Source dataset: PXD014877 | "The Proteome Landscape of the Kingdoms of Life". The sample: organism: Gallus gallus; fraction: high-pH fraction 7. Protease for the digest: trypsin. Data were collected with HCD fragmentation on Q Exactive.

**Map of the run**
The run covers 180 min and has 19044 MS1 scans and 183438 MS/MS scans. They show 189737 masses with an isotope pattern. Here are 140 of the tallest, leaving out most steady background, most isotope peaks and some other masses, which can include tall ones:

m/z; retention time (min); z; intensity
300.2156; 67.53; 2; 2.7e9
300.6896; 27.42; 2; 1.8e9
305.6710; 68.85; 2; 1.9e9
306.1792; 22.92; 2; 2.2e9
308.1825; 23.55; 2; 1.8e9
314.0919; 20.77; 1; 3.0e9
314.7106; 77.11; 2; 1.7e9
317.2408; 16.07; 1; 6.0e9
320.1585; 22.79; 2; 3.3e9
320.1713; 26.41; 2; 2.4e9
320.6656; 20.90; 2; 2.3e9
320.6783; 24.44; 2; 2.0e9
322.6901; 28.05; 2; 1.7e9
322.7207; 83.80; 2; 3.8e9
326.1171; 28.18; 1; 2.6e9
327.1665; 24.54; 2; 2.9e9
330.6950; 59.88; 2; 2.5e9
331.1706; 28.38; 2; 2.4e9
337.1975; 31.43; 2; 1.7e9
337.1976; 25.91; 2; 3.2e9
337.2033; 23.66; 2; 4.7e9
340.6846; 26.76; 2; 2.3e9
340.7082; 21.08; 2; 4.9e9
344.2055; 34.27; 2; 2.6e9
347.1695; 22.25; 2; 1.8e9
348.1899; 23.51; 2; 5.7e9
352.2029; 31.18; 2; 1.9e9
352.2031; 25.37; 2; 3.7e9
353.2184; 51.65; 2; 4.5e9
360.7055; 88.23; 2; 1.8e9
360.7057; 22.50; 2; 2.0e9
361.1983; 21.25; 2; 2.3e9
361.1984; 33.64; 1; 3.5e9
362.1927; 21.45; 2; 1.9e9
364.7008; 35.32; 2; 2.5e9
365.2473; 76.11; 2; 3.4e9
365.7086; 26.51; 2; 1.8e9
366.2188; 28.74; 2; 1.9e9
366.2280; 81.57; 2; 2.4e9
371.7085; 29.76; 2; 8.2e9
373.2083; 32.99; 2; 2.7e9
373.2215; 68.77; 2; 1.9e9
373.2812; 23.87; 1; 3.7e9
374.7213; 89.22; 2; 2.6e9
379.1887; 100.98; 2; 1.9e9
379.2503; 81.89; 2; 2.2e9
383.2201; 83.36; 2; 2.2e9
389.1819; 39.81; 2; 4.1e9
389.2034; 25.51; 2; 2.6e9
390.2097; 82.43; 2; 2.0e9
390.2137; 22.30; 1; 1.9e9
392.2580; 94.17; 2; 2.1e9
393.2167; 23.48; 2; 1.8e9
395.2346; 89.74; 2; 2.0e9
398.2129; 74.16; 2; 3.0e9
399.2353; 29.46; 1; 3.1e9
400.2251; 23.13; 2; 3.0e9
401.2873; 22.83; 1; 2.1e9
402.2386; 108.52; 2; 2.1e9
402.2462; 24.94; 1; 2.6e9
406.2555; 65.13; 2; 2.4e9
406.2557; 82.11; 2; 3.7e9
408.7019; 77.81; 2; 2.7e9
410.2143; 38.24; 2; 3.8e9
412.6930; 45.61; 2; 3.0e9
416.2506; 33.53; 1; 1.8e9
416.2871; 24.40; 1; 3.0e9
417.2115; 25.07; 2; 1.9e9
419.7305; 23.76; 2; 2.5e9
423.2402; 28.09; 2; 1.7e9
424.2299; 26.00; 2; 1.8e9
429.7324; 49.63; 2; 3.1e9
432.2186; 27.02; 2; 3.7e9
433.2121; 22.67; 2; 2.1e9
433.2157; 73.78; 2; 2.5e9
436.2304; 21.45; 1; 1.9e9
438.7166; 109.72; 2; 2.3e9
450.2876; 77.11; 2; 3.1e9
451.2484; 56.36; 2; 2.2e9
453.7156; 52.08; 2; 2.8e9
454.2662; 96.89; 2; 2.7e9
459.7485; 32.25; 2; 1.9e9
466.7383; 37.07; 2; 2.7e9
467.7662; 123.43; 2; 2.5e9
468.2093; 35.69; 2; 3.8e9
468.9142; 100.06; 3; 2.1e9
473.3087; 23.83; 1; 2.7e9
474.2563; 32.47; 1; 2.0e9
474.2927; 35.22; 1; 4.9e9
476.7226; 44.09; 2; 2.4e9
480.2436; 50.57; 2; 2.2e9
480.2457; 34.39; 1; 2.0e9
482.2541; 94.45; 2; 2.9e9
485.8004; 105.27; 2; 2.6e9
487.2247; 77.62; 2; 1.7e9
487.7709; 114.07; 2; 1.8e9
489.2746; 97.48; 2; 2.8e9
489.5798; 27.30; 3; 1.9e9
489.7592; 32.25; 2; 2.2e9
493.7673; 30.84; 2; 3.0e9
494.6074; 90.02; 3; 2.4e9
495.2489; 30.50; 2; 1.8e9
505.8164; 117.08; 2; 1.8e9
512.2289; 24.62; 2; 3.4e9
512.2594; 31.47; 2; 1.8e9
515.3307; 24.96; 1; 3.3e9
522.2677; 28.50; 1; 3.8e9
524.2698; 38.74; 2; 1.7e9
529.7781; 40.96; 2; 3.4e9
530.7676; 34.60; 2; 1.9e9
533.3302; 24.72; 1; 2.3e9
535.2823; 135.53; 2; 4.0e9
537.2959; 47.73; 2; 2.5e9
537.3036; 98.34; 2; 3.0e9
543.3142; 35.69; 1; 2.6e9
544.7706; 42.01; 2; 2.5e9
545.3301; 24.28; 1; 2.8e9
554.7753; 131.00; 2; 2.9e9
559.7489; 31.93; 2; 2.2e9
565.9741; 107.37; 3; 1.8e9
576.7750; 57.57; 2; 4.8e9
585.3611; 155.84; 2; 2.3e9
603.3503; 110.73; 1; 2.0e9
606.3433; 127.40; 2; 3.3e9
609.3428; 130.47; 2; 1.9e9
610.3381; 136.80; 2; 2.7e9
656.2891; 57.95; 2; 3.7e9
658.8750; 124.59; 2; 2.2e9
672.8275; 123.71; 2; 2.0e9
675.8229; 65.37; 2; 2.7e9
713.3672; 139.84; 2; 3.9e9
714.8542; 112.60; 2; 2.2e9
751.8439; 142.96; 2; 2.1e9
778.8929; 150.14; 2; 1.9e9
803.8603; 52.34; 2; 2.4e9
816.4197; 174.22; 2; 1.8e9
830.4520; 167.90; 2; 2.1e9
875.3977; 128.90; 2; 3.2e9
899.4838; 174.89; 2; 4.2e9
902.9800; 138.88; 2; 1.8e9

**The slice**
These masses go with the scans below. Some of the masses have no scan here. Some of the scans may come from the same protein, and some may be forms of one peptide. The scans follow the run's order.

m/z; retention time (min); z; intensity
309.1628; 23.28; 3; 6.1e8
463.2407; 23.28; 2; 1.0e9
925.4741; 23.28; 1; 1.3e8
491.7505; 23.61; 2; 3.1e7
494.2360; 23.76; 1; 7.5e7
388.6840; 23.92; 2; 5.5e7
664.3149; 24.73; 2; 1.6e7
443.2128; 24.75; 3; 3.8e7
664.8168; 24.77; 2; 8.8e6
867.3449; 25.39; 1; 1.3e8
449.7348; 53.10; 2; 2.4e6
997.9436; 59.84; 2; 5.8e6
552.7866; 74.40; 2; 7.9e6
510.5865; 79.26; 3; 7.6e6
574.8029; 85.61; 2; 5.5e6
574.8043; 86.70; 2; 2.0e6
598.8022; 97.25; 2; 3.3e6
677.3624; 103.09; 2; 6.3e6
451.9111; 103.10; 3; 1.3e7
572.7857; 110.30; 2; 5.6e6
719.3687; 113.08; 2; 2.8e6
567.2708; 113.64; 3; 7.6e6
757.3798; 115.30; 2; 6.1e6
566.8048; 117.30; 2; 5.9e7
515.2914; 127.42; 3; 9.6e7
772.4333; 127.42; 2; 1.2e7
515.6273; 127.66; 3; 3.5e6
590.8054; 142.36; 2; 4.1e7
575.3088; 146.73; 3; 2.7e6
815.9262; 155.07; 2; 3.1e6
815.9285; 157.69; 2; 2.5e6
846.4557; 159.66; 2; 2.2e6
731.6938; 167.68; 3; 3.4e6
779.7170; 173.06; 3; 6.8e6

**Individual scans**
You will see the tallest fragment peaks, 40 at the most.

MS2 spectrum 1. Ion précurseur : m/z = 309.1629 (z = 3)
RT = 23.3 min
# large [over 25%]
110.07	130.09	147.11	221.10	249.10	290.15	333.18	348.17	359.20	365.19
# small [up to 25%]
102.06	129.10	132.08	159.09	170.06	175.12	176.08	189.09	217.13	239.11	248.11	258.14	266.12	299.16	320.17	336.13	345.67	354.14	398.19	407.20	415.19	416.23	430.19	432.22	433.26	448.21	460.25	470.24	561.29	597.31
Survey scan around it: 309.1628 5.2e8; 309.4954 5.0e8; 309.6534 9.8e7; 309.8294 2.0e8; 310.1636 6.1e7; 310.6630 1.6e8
Peak assignments: 102.06 = immonium E, 110.07 = immonium H, 129.10 = y1-H2O+, 130.09 = y1-NH3+, 147.11 = y1+, 248.11 = b2-H2O+, 249.10 = b2-NH3+, 258.14 = y2-H2O+, 266.12 = b2+, 333.18 = y3+, 348.17 = b3-NH3+, 365.19 = b3+, 430.19 = y4-H2O+, 448.21 = y4+, 561.29 = y5+
Putative IDs: {"QHVIDGEK": "firm, 99%"}
From: Proliferation-associated protein 2G4 (PA2G4, A0A1D5P7C6)

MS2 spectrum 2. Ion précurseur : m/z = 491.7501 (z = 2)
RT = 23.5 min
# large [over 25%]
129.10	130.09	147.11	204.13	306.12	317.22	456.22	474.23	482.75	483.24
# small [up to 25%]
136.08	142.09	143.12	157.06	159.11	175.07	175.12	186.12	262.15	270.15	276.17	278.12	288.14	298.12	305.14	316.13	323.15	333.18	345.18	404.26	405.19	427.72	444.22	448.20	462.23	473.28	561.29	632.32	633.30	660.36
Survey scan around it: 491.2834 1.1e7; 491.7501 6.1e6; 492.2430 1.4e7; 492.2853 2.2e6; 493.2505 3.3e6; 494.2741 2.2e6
Against scan 1, this peptide measures about 57.02 Da heavier. The peaks in common include that scan's y1+, y3+, y4+ and y5+. Shifted by that mass: scan 1's b2+ to 323.15.
Peak assignments: 129.10 = y1-H2O+, 130.09 = y1-NH3+, 147.11 = y1+, 305.14 = b2-H2O+, 306.12 = b2-NH3+, 323.15 = b2+, 333.18 = y3+, 405.19 = b3-NH3+, 427.72 = y7++, 448.20 = y4+, 482.75 = parent-H2O++, 483.24 = parent-NH3++, 561.29 = y5+, 632.32 = b5-H2O+, 633.30 = b5-NH3+, 660.36 = y6+
Putative IDs: {"QH[Carbamidomethyl]VIDGEK": "good, 90%"}
From: Proliferation-associated protein 2G4 (PA2G4, A0A1D5P7C6)

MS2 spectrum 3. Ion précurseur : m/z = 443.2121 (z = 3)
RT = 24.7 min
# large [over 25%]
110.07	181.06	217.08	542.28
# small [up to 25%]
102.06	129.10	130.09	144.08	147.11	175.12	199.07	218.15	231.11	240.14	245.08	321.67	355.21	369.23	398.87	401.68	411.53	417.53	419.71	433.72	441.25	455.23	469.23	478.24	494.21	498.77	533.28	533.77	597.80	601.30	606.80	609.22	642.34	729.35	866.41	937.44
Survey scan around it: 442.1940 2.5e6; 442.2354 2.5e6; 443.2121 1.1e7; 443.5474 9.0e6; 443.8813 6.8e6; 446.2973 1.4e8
Peak assignments: 102.06 = immonium E, 110.07 = immonium H, 129.10 = y1-H2O+, 130.09 = y1-NH3+, 147.11 = y1+, 217.08 = a2+, 218.15 = y2+, 245.08 = b2+, 355.21 = y3+, 441.25 = y7++, 498.77 = y8++, 533.28 = y9-H2O++, 533.77 = y9-NH3++, 542.28 = y9++, 597.80 = y10-H2O++, 606.80 = y10++
Putative IDs: {"DESDRLEQHAK": "firm, 99%"}
From: Vesicle transport protein USE1 (USE1, A0A8V1ADL5)

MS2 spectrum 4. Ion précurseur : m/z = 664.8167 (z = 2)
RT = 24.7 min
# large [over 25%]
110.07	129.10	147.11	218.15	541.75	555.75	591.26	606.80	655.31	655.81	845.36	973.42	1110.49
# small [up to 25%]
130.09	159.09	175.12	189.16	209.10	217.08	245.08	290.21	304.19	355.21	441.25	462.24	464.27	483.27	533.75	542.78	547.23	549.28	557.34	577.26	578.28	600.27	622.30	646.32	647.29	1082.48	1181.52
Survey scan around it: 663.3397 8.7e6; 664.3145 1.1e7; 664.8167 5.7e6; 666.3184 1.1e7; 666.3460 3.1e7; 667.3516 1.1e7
Peak assignments: 110.07 = immonium H, 129.10 = y1-H2O+, 130.09 = y1-NH3+, 147.11 = y1+, 209.10 = internal-HA, 217.08 = a2+, 218.15 = y2+, 245.08 = b2+, 355.21 = y3+, 441.25 = y7++, 483.27 = y4+, 547.23 = b9-NH3++, 555.75 = b9++, 591.26 = b10++, 606.80 = y10++, 655.31 = parent-H2O++, 655.81 = parent-NH3++, 845.36 = b7+, 973.42 = b8+, 1082.48 = a9+, 1110.49 = b9+, 1181.52 = b10+
Putative IDs: {"DESDRLEQHAK at M+1": "firm, 99%"}
From: Vesicle transport protein USE1 (USE1, A0A8V1ADL5)

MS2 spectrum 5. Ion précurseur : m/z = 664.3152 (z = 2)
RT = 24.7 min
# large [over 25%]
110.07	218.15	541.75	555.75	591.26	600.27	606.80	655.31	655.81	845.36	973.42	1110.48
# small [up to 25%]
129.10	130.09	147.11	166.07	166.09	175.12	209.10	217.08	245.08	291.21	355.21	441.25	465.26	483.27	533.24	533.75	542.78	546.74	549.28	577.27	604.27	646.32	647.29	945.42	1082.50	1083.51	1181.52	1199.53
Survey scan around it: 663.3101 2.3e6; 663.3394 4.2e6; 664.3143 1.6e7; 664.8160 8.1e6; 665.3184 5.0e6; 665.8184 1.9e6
The same neutral mass as scan 3, at another charge and at about the same time. Shared peaks include that scan's b2+, y1+, y2+, y3+, y7++ and y10++.
Peak assignments: 110.07 = immonium H, 129.10 = y1-H2O+, 130.09 = y1-NH3+, 147.11 = y1+, 209.10 = internal-HA, 217.08 = a2+, 218.15 = y2+, 245.08 = b2+, 355.21 = y3+, 441.25 = y7++, 465.26 = y4-H2O+, 483.27 = y4+, 546.74 = b9-H2O++, 555.75 = b9++, 591.26 = b10++, 606.80 = y10++, 655.31 = parent-H2O++, 655.81 = parent-NH3++, 845.36 = b7+, 973.42 = b8+, 1110.48 = b9+, 1181.52 = b10+
Putative IDs: {"DESDRLEQHAK": "firm, 99%"}
From: Vesicle transport protein USE1 (USE1, A0A8V1ADL5)

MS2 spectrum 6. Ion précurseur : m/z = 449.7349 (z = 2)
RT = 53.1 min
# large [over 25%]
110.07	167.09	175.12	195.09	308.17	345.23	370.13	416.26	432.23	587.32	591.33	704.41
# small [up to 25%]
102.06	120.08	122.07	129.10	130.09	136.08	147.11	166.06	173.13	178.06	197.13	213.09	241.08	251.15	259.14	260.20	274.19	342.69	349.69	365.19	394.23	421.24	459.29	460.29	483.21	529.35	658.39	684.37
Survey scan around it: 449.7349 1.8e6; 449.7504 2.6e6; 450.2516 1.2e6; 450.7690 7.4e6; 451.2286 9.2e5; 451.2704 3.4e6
Peak assignments: 102.06 = immonium E, 175.12 = y1+, 213.09 = a2+, 241.08 = b2+, 274.19 = y2+, 345.23 = y3+, 370.13 = b3+, 416.26 = y4+, 483.21 = b4+, 529.35 = y5+, 658.39 = y6+
Putative IDs: {"[Gln->pyro-Glu]-QEELAAVR": "firm, 99%"}
From: DnaJ homolog subfamily C member 21 (BcDNA:GH03108, Q9W0X8, Drosophila melanogaster)
Another precursor seems to contribute: GHLMAITR (2+, m/z 449.75): 195.09 = b2+, 308.17 = b3+, 460.29 = y4+, 591.33 = y5+, 704.41 = y6+

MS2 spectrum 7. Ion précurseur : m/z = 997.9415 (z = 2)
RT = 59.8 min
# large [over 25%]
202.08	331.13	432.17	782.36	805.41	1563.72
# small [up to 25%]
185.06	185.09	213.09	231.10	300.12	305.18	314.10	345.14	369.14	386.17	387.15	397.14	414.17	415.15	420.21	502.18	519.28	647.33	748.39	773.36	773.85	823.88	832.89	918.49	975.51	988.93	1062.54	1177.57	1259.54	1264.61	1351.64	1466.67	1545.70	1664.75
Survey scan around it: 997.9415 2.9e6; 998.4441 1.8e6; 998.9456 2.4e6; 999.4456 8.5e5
Peak assignments: 185.06 = b2-NH3+, 185.09 = internal-PD-CO, 202.08 = b2+, 213.09 = internal-PD, 231.10 = internal-ET, 300.12 = internal-PDS, 305.18 = y3+, 314.10 = b3-NH3+, 331.13 = b3+, 345.14 = internal-NET, 387.15 = internal-PDSS, 414.17 = b4-H2O+, 415.15 = b4-NH3+, 420.21 = y4+, 432.17 = b4+, 502.18 = internal-PDSSD, 519.28 = y5+, 647.33 = y6+, 748.39 = y7+, 773.36 = y16-H2O++, 773.85 = y16-NH3++, 782.36 = y16++, 805.41 = y8+, 823.88 = y17-H2O++, 832.89 = y17++, 918.49 = y9+, 975.51 = y10+, 988.93 = parent-H2O++, 1062.54 = y11+, 1177.57 = y12+, 1264.61 = y13+, 1351.64 = y14+, 1466.67 = y15+, 1545.70 = y16-H2O+, 1563.72 = y16+, 1664.75 = y17+
Putative IDs: {"SNETPDSSDSGLGTQVDGTK": "firm, 99%"}
From: Golgin subfamily A member 5 (GOLGA5, A0A8V0YTZ0)

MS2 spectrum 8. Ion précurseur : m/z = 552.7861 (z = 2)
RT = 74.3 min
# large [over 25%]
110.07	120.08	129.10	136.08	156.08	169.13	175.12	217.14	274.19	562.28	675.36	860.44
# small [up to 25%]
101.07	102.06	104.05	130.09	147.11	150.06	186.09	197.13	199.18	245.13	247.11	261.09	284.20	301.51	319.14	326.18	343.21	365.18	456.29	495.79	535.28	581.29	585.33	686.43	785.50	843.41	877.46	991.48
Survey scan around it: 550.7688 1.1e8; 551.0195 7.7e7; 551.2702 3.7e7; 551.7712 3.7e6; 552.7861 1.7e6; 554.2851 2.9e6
Peak assignments: 101.07 = immonium Q, 104.05 = immonium M, 175.12 = y1+, 217.14 = a2+, 245.13 = b2+, 562.28 = y4+, 675.36 = y5+, 843.41 = y7-NH3+, 860.44 = y7+, 991.48 = y8+
Putative IDs: {"LMGQIQQMR": "firm, 99%"}
From: Golgin subfamily A member 5 (GOLGA5, A0A8V0YTZ0)

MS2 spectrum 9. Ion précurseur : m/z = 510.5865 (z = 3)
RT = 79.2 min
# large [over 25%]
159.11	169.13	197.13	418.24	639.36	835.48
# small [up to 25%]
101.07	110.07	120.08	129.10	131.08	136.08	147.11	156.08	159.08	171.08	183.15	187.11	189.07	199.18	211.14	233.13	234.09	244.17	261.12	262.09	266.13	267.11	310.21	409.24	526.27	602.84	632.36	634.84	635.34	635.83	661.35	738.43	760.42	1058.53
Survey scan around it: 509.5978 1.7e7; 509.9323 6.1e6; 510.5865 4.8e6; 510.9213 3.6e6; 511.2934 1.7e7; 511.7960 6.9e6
Peak assignments: 101.07 = immonium Q, 110.07 = immonium H, 129.10 = y1-H2O+, 147.11 = y1+, 234.09 = a2+, 262.09 = b2+, 602.84 = y11-CH4SO++, 634.84 = y11++, 635.34 = y11++ isotope, 1058.53 = y9+
Putative IDs: {"C[Carbamidomethyl]TPIEGM[Oxidation]LSHQLK": "speculative, 35%", "something unlisted": "fair, 65%"}
From: Proliferation-associated protein 2G4 (PA2G4, A0A1D5P7C6), if the peptide is right

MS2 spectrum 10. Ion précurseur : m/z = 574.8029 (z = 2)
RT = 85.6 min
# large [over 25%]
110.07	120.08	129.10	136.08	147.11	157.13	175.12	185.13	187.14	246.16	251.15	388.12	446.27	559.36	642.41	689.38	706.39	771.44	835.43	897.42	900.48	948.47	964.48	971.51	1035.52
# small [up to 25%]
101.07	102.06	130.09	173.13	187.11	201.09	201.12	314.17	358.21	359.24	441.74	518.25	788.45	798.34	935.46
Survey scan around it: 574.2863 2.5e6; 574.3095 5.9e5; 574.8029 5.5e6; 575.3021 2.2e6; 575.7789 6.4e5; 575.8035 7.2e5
Peak assignments: 102.06 = immonium E, 157.13 = a2+, 173.13 = internal-LS-CO, 175.12 = y1+, 185.13 = b2+, 201.09 = internal-AE, 201.12 = internal-LS, 246.16 = y2+, 314.17 = b3+, 359.24 = y3+, 446.27 = y4+, 559.36 = y5+, 706.39 = y6+, 771.44 = y7-CH4SO+, 835.43 = y7+, 900.48 = y8-CH4SO+, 964.48 = y8+, 971.51 = y9-CH4SO+, 1035.52 = y9+
Putative IDs: {"LAEEM[Oxidation]LSLAR": "firm, 99%"}
From: Vesicle transport protein USE1 (USE1, A0A8V1ADL5)

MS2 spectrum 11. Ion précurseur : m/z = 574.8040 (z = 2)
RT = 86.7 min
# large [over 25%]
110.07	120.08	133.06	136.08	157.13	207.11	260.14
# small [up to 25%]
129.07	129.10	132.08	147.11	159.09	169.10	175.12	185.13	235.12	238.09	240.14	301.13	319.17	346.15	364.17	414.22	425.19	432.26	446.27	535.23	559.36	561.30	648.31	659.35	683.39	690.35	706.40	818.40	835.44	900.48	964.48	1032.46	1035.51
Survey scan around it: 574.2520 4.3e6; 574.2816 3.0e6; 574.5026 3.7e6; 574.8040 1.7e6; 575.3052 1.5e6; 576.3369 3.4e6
The same precursor as scan 10. Recurring here: that scan's b2+, y1+, y4+, y5+, y6+, y7+, y8+ and y9+.
Peak assignments: 157.13 = a2+, 175.12 = y1+, 185.13 = b2+, 446.27 = y4+, 559.36 = y5+, 706.40 = y6+, 818.40 = y7-NH3+, 835.44 = y7+, 900.48 = y8-CH4SO+, 964.48 = y8+, 1035.51 = y9+
Putative IDs: {"LAEEM[Oxidation]LSLAR": "firm, 99%"}
From: Vesicle transport protein USE1 (USE1, A0A8V1ADL5)

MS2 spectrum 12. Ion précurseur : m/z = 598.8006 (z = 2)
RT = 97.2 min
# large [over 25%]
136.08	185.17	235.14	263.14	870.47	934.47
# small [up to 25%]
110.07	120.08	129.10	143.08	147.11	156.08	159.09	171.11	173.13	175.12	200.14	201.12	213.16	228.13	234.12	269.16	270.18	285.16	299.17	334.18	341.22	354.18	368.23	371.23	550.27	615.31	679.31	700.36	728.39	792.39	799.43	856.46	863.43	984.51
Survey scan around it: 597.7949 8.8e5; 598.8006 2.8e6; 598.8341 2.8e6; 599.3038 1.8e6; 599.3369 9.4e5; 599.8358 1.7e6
Peak assignments: 136.08 = immonium Y, 143.08 = internal-AA, 171.11 = internal-VA, 175.12 = y1+, 235.14 = a2+, 263.14 = b2+, 334.18 = b3+, 550.27 = y4+, 615.31 = y5-CH4SO+, 679.31 = y5+, 728.39 = y6-CH4SO+, 792.39 = y6+, 799.43 = y7-CH4SO+, 863.43 = y7+, 870.47 = y8-CH4SO+, 934.47 = y8+
Putative IDs: {"YVAALEDM[Oxidation]LR": "firm, 99%"}
From: Vesicle transport protein USE1 (USE1, A0A8V1ADL5)

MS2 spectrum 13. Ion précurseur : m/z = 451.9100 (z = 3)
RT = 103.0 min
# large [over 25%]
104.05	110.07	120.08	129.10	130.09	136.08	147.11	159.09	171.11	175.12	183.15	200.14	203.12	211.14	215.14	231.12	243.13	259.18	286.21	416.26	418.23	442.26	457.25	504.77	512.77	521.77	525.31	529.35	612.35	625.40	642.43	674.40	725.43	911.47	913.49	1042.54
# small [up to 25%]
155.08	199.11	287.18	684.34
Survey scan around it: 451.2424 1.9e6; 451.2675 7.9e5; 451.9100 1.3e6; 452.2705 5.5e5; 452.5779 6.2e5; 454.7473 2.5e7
Peak assignments: 104.05 = immonium M, 110.07 = immonium H, 129.10 = y1-H2O+, 130.09 = y1-NH3+, 147.11 = y1+, 171.11 = a2+, 199.11 = b2+, 418.23 = y11+++, 457.25 = y8++, 512.77 = y9-H2O++, 521.77 = y9++, 525.31 = y4+, 612.35 = y5+, 725.43 = y6+, 913.49 = y8+, 1042.54 = y9+
Putative IDs: {"TPIEGMLSHQLK": "firm, 99%"}
From: Proliferation-associated protein 2G4 (PA2G4, A0A1D5P7C6)

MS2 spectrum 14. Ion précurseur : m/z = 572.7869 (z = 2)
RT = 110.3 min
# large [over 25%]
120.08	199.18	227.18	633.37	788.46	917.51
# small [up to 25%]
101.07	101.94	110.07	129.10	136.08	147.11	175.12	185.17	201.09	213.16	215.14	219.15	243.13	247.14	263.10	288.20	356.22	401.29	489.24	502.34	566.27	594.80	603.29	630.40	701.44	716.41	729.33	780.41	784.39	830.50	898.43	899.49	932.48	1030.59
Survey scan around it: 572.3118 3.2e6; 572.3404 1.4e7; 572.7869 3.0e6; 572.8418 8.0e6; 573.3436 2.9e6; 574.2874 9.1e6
Peak assignments: 120.08 = immonium F, 175.12 = y1+, 263.10 = b2+, 288.20 = y2+, 633.37 = y5+, 716.41 = y6-CH4SO+, 780.41 = y6+, 932.48 = y8-CH4SO+
Putative IDs: {"FDTM[Oxidation]PFTLR at M+1": "tentative, 60%", "something unlisted": "tentative, 40%"}
From: Proliferation-associated protein 2G4 (PA2G4, A0A1D5P7C6), if the peptide is right

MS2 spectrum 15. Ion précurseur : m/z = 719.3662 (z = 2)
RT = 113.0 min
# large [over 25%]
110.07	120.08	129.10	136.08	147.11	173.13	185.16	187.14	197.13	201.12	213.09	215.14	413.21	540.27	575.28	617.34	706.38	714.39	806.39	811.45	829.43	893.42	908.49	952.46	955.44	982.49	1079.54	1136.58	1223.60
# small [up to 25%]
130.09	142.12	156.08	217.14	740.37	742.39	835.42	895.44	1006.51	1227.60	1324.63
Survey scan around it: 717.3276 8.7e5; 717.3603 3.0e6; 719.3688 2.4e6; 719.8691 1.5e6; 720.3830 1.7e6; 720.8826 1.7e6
Peak assignments: 120.08 = immonium F, 129.10 = y1-H2O+, 130.09 = y1-NH3+, 136.08 = immonium Y, 147.11 = y1+, 187.14 = a2+, 197.13 = b2-H2O+, 215.14 = b2+, 540.27 = y8++, 706.38 = y5+, 835.42 = y6+, 982.49 = y7+, 1079.54 = y8+, 1136.58 = y9+, 1223.60 = y10+, 1324.63 = y11+
Putative IDs: {"ITSGPFEPE[Carbamidomethyl]LYK": "fair, 70%", "something unlisted": "speculative, 30%"}
From: Proliferation-associated protein 2G4 (PA2G4, A0A1D5P7C6), if the peptide is right

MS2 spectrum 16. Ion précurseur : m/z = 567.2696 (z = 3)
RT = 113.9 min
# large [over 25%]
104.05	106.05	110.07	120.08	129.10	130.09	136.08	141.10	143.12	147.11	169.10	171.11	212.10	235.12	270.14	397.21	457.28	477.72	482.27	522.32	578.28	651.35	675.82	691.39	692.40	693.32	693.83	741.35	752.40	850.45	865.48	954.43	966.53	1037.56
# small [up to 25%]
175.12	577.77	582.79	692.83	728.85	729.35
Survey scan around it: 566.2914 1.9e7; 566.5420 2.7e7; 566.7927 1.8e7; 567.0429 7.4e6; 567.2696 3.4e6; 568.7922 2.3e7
Peak assignments: 104.05 = immonium M, 106.05 = y1+, 110.07 = immonium H, 120.08 = immonium F, 397.21 = internal-PIEG, 477.72 = b8++, 582.79 = b10++, 675.82 = b12++, 954.43 = b8+
Putative IDs: {"IAHSFHC[Carbamidomethyl]TPIEGMLS": "good, 85%", "something unlisted": "speculative, 15%"}
From: Proliferation-associated protein 2G4 (PA2G4, A0A1D5P7C6)

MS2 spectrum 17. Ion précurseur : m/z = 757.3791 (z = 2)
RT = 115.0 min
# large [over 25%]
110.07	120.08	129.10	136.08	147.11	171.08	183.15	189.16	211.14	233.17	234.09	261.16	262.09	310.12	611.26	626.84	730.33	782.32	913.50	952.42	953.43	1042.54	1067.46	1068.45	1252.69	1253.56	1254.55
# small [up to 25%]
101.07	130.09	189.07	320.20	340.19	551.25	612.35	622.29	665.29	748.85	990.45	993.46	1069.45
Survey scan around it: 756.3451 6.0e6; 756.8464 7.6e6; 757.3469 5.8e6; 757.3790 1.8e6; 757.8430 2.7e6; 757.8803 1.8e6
Against scan 13, the neutral mass is about 160.04 Da heavier. Shared peaks include scan 13's y1+, y5+, y8+ and y9+.
Peak assignments: 101.07 = immonium Q, 110.07 = immonium H, 129.10 = y1-H2O+, 130.09 = y1-NH3+, 147.11 = y1+, 234.09 = a2+, 262.09 = b2+, 340.19 = internal-PIE, 612.35 = y5+, 626.84 = y11++, 913.50 = y8+, 1042.54 = y9+, 1252.69 = y11+, 1254.55 = b11+
Putative IDs: {"C[Carbamidomethyl]TPIEGMLSHQLK": "firm, 99%"}
From: Proliferation-associated protein 2G4 (PA2G4, A0A1D5P7C6)

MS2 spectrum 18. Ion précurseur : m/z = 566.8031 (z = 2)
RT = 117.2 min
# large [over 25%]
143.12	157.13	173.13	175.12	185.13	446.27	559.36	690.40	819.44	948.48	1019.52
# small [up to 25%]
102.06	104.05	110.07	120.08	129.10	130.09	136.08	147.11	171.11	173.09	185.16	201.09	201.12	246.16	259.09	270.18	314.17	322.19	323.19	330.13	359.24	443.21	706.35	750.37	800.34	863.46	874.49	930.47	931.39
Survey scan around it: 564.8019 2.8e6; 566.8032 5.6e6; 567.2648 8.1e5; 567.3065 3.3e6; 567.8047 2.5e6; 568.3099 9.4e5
Compared with scan 10, this peptide measures about 16.00 Da lighter. Shared peaks include scan 10's b2+, b3+, y1+, y2+, y3+, y4+ and y5+. Moved by the same mass: that scan's y6+ to 690.40, y7+ to 819.44, y8+ to 948.48, y9+ to 1019.52.
Peak assignments: 102.06 = immonium E, 104.05 = immonium M, 157.13 = a2+, 173.09 = internal-AE-CO, 173.13 = internal-LS-CO, 175.12 = y1+, 185.13 = b2+, 201.09 = internal-AE, 201.12 = internal-LS, 246.16 = y2+, 259.09 = internal-EE, 314.17 = b3+, 330.13 = internal-AEE, 359.24 = y3+, 443.21 = b4+, 446.27 = y4+, 559.36 = y5+, 690.40 = y6+, 819.44 = y7+, 930.47 = y8-H2O+, 948.48 = y8+, 1019.52 = y9+
Putative IDs: {"LAEEMLSLAR": "firm, 99%"}
From: Vesicle transport protein USE1 (USE1, A0A8V1ADL5)

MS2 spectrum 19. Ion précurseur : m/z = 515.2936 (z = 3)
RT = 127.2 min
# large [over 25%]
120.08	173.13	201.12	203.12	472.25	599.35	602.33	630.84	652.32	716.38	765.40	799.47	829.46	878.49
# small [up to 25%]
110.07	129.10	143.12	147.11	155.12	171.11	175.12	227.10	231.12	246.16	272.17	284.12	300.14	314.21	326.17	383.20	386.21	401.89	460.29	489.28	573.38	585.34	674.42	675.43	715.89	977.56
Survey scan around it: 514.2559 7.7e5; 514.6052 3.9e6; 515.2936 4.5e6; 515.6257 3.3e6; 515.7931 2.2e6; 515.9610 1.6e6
Peak assignments: 110.07 = immonium H, 143.12 = a2+, 171.11 = b2+, 175.12 = y1+, 272.17 = y2+, 284.12 = internal-GPE, 326.17 = internal-PEV, 383.20 = internal-GPEV, 386.21 = y3+, 489.28 = y8++, 602.33 = y10++, 630.84 = y11++, 652.32 = y5+, 715.89 = y13++, 765.40 = y6+, 878.49 = y7+, 977.56 = y8+
Putative IDs: {"LGLGPEVLLHENPR": "firm, 99%"}
From: Alpha-methylacyl-CoA racemase (AMACR, F1NKY1)

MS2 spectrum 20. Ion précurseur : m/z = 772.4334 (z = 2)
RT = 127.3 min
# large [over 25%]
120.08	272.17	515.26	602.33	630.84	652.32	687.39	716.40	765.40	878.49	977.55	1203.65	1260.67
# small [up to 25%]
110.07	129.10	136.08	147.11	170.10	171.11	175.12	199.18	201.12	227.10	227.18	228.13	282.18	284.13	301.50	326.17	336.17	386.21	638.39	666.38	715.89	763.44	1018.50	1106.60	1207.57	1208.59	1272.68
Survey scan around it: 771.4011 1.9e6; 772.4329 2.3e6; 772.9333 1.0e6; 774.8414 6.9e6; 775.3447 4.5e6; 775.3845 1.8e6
Same neutral mass as scan 19, at another charge and at about the same time. Shared peaks include scan 19's y3+, y5+, y6+, y7+, y8+, y10++, y11++ and y13++.
Peak assignments: 110.07 = immonium H, 171.11 = b2+, 175.12 = y1+, 199.18 = internal-LL-CO, 227.10 = internal-PE, 227.18 = internal-LL, 228.13 = internal-GLG, 272.17 = y2+, 284.13 = internal-GPE, 326.17 = internal-PEV, 386.21 = y3+, 515.26 = y4+, 602.33 = y10++, 630.84 = y11++, 638.39 = a7+, 652.32 = y5+, 666.38 = b7+, 687.39 = y12++, 715.89 = y13++, 716.40 = y13++ isotope, 763.44 = parent-H2O++, 765.40 = y6+, 878.49 = y7+, 977.55 = y8+, 1106.60 = y9+, 1203.65 = y10+, 1260.67 = y11+, 1272.68 = b12+
Putative IDs: {"LGLGPEVLLHENPR": "firm, 99%"}
From: Alpha-methylacyl-CoA racemase (AMACR, F1NKY1)

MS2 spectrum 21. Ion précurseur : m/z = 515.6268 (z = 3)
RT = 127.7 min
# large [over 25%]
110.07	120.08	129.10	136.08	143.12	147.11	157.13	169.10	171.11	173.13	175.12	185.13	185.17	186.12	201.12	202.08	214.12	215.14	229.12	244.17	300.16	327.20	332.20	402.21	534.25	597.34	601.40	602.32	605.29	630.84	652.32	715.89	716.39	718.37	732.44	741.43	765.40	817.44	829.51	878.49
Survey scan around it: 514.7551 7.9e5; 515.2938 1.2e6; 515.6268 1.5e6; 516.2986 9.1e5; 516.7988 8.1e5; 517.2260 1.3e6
Peak assignments: 110.07 = immonium H, 143.12 = a2+, 171.11 = b2+, 175.12 = y1+, 602.32 = y10++, 630.84 = y11++, 652.32 = y5+, 715.89 = y13++, 765.40 = y6+, 878.49 = y7+
Putative IDs: {"LGLGPEVLLHENPR at M+1": "firm, 99%"}
From: Alpha-methylacyl-CoA racemase (AMACR, F1NKY1)

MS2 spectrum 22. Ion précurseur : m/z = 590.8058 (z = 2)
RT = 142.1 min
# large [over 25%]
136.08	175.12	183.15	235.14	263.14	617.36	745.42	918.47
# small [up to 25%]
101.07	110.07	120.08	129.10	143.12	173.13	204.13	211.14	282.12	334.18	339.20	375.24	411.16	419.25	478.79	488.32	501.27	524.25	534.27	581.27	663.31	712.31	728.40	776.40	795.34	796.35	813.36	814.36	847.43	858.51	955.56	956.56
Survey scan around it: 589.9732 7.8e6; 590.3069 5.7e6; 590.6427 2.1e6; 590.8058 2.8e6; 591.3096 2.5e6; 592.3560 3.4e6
Relative to scan 12, this peptide measures about 15.99 Da lighter. Recurring here: that scan's b2+, b3+ and y1+. Shifted by that mass: that scan's y4+ to 534.27, y5+ to 663.31, y6+ to 776.40, y7+ to 847.43, y8+ to 918.47.
Peak assignments: 136.08 = immonium Y, 175.12 = y1+, 235.14 = a2+, 263.14 = b2+, 334.18 = b3+, 419.25 = y3+, 534.27 = y4+, 663.31 = y5+, 776.40 = y6+, 847.43 = y7+, 918.47 = y8+
Putative IDs: {"YVAALEDMLR": "firm, 99%"}
From: Vesicle transport protein USE1 (USE1, A0A8V1ADL5)
Another precursor seems to contribute: SGHELGMTPLQELSLR (3+, m/z 589.97): 282.12 = b3+, 375.24 = y3+, 411.16 = b4+, 488.32 = y4+, 524.25 = b5+, 581.27 = b6+, 617.36 = y5+, 712.31 = b7+, 745.42 = y6+, 813.36 = b8+, 858.51 = y7+, 955.56 = y8+

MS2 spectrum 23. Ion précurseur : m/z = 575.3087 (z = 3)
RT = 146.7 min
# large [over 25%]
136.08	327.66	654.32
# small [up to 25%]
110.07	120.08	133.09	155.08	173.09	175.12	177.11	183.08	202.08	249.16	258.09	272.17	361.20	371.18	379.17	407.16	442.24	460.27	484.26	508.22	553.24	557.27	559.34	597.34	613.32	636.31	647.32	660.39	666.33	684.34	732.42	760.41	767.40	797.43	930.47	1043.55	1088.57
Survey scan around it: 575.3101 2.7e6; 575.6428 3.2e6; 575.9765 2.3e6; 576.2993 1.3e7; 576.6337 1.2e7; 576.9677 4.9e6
Peak assignments: 110.07 = immonium H, 175.12 = y1+, 202.08 = b2+, 361.20 = y2+, 460.27 = y3+, 559.34 = y4+, 613.32 = y10++, 660.39 = y5+, 1088.57 = y9+
Putative IDs: {"SNIALHAEDLTVVWR": "firm, 99%"}
From: HHLA2 member of B7 family (HHLA2, A0A8V0XQE4)

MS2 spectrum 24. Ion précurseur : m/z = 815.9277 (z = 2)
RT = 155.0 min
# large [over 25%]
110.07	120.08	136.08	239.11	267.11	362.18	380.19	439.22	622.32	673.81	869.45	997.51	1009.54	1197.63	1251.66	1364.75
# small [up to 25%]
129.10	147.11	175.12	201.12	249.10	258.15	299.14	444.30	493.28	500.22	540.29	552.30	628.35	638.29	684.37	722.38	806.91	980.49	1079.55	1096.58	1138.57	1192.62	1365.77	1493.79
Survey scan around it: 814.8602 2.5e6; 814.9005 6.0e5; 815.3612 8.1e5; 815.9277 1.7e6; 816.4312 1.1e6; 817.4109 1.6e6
Peak assignments: 110.07 = immonium H, 120.08 = immonium F, 129.10 = y1-H2O+, 136.08 = immonium Y, 147.11 = y1+, 239.11 = a2+, 249.10 = b2-H2O+, 258.15 = y2-H2O+, 267.11 = b2+, 362.18 = b3-H2O+, 380.19 = b3+, 439.22 = y3+, 493.28 = b4+, 552.30 = y4+, 622.32 = b5+, 980.49 = b8+, 1009.54 = y8+, 1079.55 = b9+, 1138.57 = y9+, 1251.66 = y10+, 1364.75 = y11+, 1493.79 = y12+
Putative IDs: {"HELLQ[Deamidated]PFNVLYEK": "firm, 99%"}
From: Proliferation-associated protein 2G4 (PA2G4, A0A1D5P7C6)

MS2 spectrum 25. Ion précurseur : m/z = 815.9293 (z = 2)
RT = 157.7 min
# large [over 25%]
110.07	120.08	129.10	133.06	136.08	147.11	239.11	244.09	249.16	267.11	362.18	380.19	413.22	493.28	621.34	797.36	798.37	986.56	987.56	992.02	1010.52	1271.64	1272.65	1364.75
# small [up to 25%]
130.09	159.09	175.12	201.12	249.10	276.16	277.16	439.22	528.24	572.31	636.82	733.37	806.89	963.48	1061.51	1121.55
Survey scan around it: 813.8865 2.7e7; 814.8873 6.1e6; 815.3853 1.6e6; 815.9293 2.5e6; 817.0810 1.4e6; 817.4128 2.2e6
The same precursor as scan 24, but 3 min later. A modification may sit on another residue here, which would move the fragments between the two sites. The peaks in common include scan 24's b2+, b3+, b4+, y1+, y3+ and y11+.
Peak assignments: 110.07 = immonium H, 120.08 = immonium F, 129.10 = y1-H2O+, 130.09 = y1-NH3+, 136.08 = immonium Y, 147.11 = y1+, 239.11 = a2+, 249.10 = b2-H2O+, 249.16 = internal-LY-CO, 267.11 = b2+, 277.16 = internal-LY, 362.18 = b3-H2O+, 380.19 = b3+, 439.22 = y3+, 493.28 = b4+, 572.31 = internal-PFN[Deamidated]VL, 621.34 = b5+, 1010.52 = y8+, 1121.55 = y9-NH3+, 1364.75 = y11+
Putative IDs: {"HELLQPFN[Deamidated]VLYEK": "good, 90%"}
From: Proliferation-associated protein 2G4 (PA2G4, A0A1D5P7C6)

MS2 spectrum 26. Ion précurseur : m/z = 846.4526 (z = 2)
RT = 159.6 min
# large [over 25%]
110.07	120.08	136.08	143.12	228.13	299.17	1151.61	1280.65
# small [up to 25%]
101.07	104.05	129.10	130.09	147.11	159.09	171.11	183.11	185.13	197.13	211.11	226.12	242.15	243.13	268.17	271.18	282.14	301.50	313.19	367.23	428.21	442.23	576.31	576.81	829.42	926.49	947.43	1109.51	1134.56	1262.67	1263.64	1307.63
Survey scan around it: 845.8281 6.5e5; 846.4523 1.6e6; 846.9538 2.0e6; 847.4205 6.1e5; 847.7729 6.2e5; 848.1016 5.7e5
Peak assignments: 101.07 = immonium Q, 120.08 = immonium F, 129.10 = y1-H2O+, 130.09 = y1-NH3+, 136.08 = immonium Y, 143.12 = a2+, 147.11 = y1+, 171.11 = b2+, 185.13 = internal-AI, 226.12 = internal-PQ, 228.13 = b3+, 242.15 = internal-QL, 243.13 = internal-IE, 271.18 = a4+, 299.17 = b4+, 576.31 = y9++, 576.81 = y9++ isotope, 1151.61 = y9+, 1280.65 = y10+
Putative IDs: {"AVGAIEPQFYDQLIK": "firm, 99%"}
From: Alpha-methylacyl-CoA racemase (AMACR, F1NKY1)

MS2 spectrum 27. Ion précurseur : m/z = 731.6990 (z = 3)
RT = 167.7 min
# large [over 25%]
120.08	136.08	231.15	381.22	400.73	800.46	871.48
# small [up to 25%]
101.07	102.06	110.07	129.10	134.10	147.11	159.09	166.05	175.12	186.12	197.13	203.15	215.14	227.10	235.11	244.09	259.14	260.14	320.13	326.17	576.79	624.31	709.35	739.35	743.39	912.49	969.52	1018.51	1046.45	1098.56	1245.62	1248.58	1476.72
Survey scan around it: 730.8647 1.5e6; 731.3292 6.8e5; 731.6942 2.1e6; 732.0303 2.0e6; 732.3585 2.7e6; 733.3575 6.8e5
Peak assignments: 101.07 = immonium Q, 102.06 = immonium E, 129.10 = y1-H2O+, 136.08 = immonium Y, 147.11 = y1+, 159.09 = immonium W, 260.14 = a2+, 326.17 = internal-PEV, 400.73 = y7++, 800.46 = y7+, 871.48 = y8+, 1046.45 = b9+
Putative IDs: {"TWTLC[Carbamidomethyl]GTPEYLAPEVIQSK": "tentative, 60%", "something unlisted": "tentative, 40%"}
From: cAMP-dependent protein kinase catalytic subunit PRKX (PRKX, P51817, Homo sapiens) (or a close relative), if the peptide is right

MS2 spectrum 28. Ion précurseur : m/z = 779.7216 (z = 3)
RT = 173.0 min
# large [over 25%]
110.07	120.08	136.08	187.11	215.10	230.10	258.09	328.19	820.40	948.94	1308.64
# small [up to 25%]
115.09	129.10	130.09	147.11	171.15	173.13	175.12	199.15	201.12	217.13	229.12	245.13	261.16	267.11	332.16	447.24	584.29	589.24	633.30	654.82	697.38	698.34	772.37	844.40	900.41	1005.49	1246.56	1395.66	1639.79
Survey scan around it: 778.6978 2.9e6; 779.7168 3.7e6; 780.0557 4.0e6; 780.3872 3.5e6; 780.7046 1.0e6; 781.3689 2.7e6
Peak assignments: 110.07 = immonium H, 120.08 = immonium F, 129.10 = y1-H2O+, 130.09 = y1-NH3+, 147.11 = y1+, 187.11 = a2+, 201.12 = internal-EV-CO, 215.10 = b2+, 217.13 = internal-PF-CO, 229.12 = internal-EV, 230.10 = internal-PC[Carbamidomethyl]-CO, 245.13 = internal-PF, 258.09 = internal-PC[Carbamidomethyl], 261.16 = y2+, 328.19 = b3+, 332.16 = internal-PFS, 447.24 = y3+, 584.29 = y4+, 589.24 = internal-PC[Carbamidomethyl]PFS, 654.82 = y11++, 697.38 = y5+, 698.34 = y12++, 820.40 = y14++, 900.41 = y15++, 948.94 = y16++, 1005.49 = y17++, 1308.64 = y11+, 1395.66 = y12+, 1639.79 = y14+
Putative IDs: {"DVILPC[Carbamidomethyl]PFSPGNDEVIHWNK": "good, 90%"}
From: HHLA2 member of B7 family (HHLA2, A0A8V0XQE4)

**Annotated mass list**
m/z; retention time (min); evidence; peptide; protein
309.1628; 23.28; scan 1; QHVIDGEK; PA2G4
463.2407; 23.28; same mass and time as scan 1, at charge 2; QHVIDGEK; PA2G4
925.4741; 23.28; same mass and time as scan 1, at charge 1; QHVIDGEK; PA2G4
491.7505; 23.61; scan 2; QH[Carbamidomethyl]VIDGEK; PA2G4
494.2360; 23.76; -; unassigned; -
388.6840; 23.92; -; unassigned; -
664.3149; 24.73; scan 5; DESDRLEQHAK; USE1
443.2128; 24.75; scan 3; DESDRLEQHAK; USE1
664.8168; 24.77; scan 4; DESDRLEQHAK at M+1; USE1
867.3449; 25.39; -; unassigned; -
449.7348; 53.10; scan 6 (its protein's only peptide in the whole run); [Gln->pyro-Glu]-QEELAAVR; DnaJ homolog subfamily C member 21 (Q9W0X8) (rests on one peptide)
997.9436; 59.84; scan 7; SNETPDSSDSGLGTQVDGTK; GOLGA5
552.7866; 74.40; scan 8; LMGQIQQMR; GOLGA5
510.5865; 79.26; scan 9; C[Carbamidomethyl]TPIEGM[Oxidation]LSHQLK (only a guess); PA2G4, if the peptide is right
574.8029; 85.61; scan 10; LAEEM[Oxidation]LSLAR; USE1
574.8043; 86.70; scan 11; LAEEM[Oxidation]LSLAR; USE1
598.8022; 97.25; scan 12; YVAALEDM[Oxidation]LR; USE1
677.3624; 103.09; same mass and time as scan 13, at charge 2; TPIEGMLSHQLK; PA2G4
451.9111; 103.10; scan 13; TPIEGMLSHQLK; PA2G4
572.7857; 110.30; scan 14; FDTM[Oxidation]PFTLR at M+1 (uncertain); PA2G4, if the peptide is right
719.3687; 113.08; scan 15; ITSGPFEPE[Carbamidomethyl]LYK (uncertain); PA2G4, if the peptide is right
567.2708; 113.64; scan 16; IAHSFHC[Carbamidomethyl]TPIEGMLS; PA2G4
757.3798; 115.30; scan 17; C[Carbamidomethyl]TPIEGMLSHQLK; PA2G4
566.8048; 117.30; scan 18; LAEEMLSLAR; USE1
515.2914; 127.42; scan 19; LGLGPEVLLHENPR; AMACR
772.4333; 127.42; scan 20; LGLGPEVLLHENPR; AMACR
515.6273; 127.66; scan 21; LGLGPEVLLHENPR at M+1; AMACR
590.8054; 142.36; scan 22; YVAALEDMLR; USE1
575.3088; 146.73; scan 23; SNIALHAEDLTVVWR; HHLA2
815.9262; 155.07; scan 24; HELLQ[Deamidated]PFNVLYEK; PA2G4
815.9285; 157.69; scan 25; HELLQPFN[Deamidated]VLYEK; PA2G4
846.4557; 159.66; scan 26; AVGAIEPQFYDQLIK; AMACR
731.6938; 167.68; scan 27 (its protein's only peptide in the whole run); TWTLC[Carbamidomethyl]GTPEYLAPEVIQSK (uncertain); PRKX (or a close relative), if the peptide is right (rests on one peptide)
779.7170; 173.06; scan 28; DVILPC[Carbamidomethyl]PFSPGNDEVIHWNK; HHLA2

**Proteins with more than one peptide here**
- Scans 1, 2, 13, 16, 17, 24 and 25: 5 peptides of Proliferation-associated protein 2G4 (PA2G4, A0A1D5P7C6). These scans cover residues 173-199 and 299-311 of its 394 residues. Scans 9, 14 and 15 may belong here too.
- Scans 3, 4, 5, 10, 11, 12, 18 and 22: 3 peptides of Vesicle transport protein USE1 (USE1, A0A8V1ADL5). These scans cover residues 35-44, 172-181 and 217-227 of its 265 residues.
- Scans 7 and 8: 2 peptides of Golgin subfamily A member 5 (GOLGA5, A0A8V0YTZ0). These scans cover residues 186-205 and 489-497 of its 735 residues.
- Scans 19, 20, 21 and 26: 2 peptides of Alpha-methylacyl-CoA racemase (AMACR, F1NKY1). These scans cover residues 100-113 and 244-258 of its 394 residues.
- Scans 23 and 28: 2 peptides of HHLA2 member of B7 family (HHLA2, A0A8V0XQE4). These scans cover residues 35-54 and 232-246 of its 389 residues.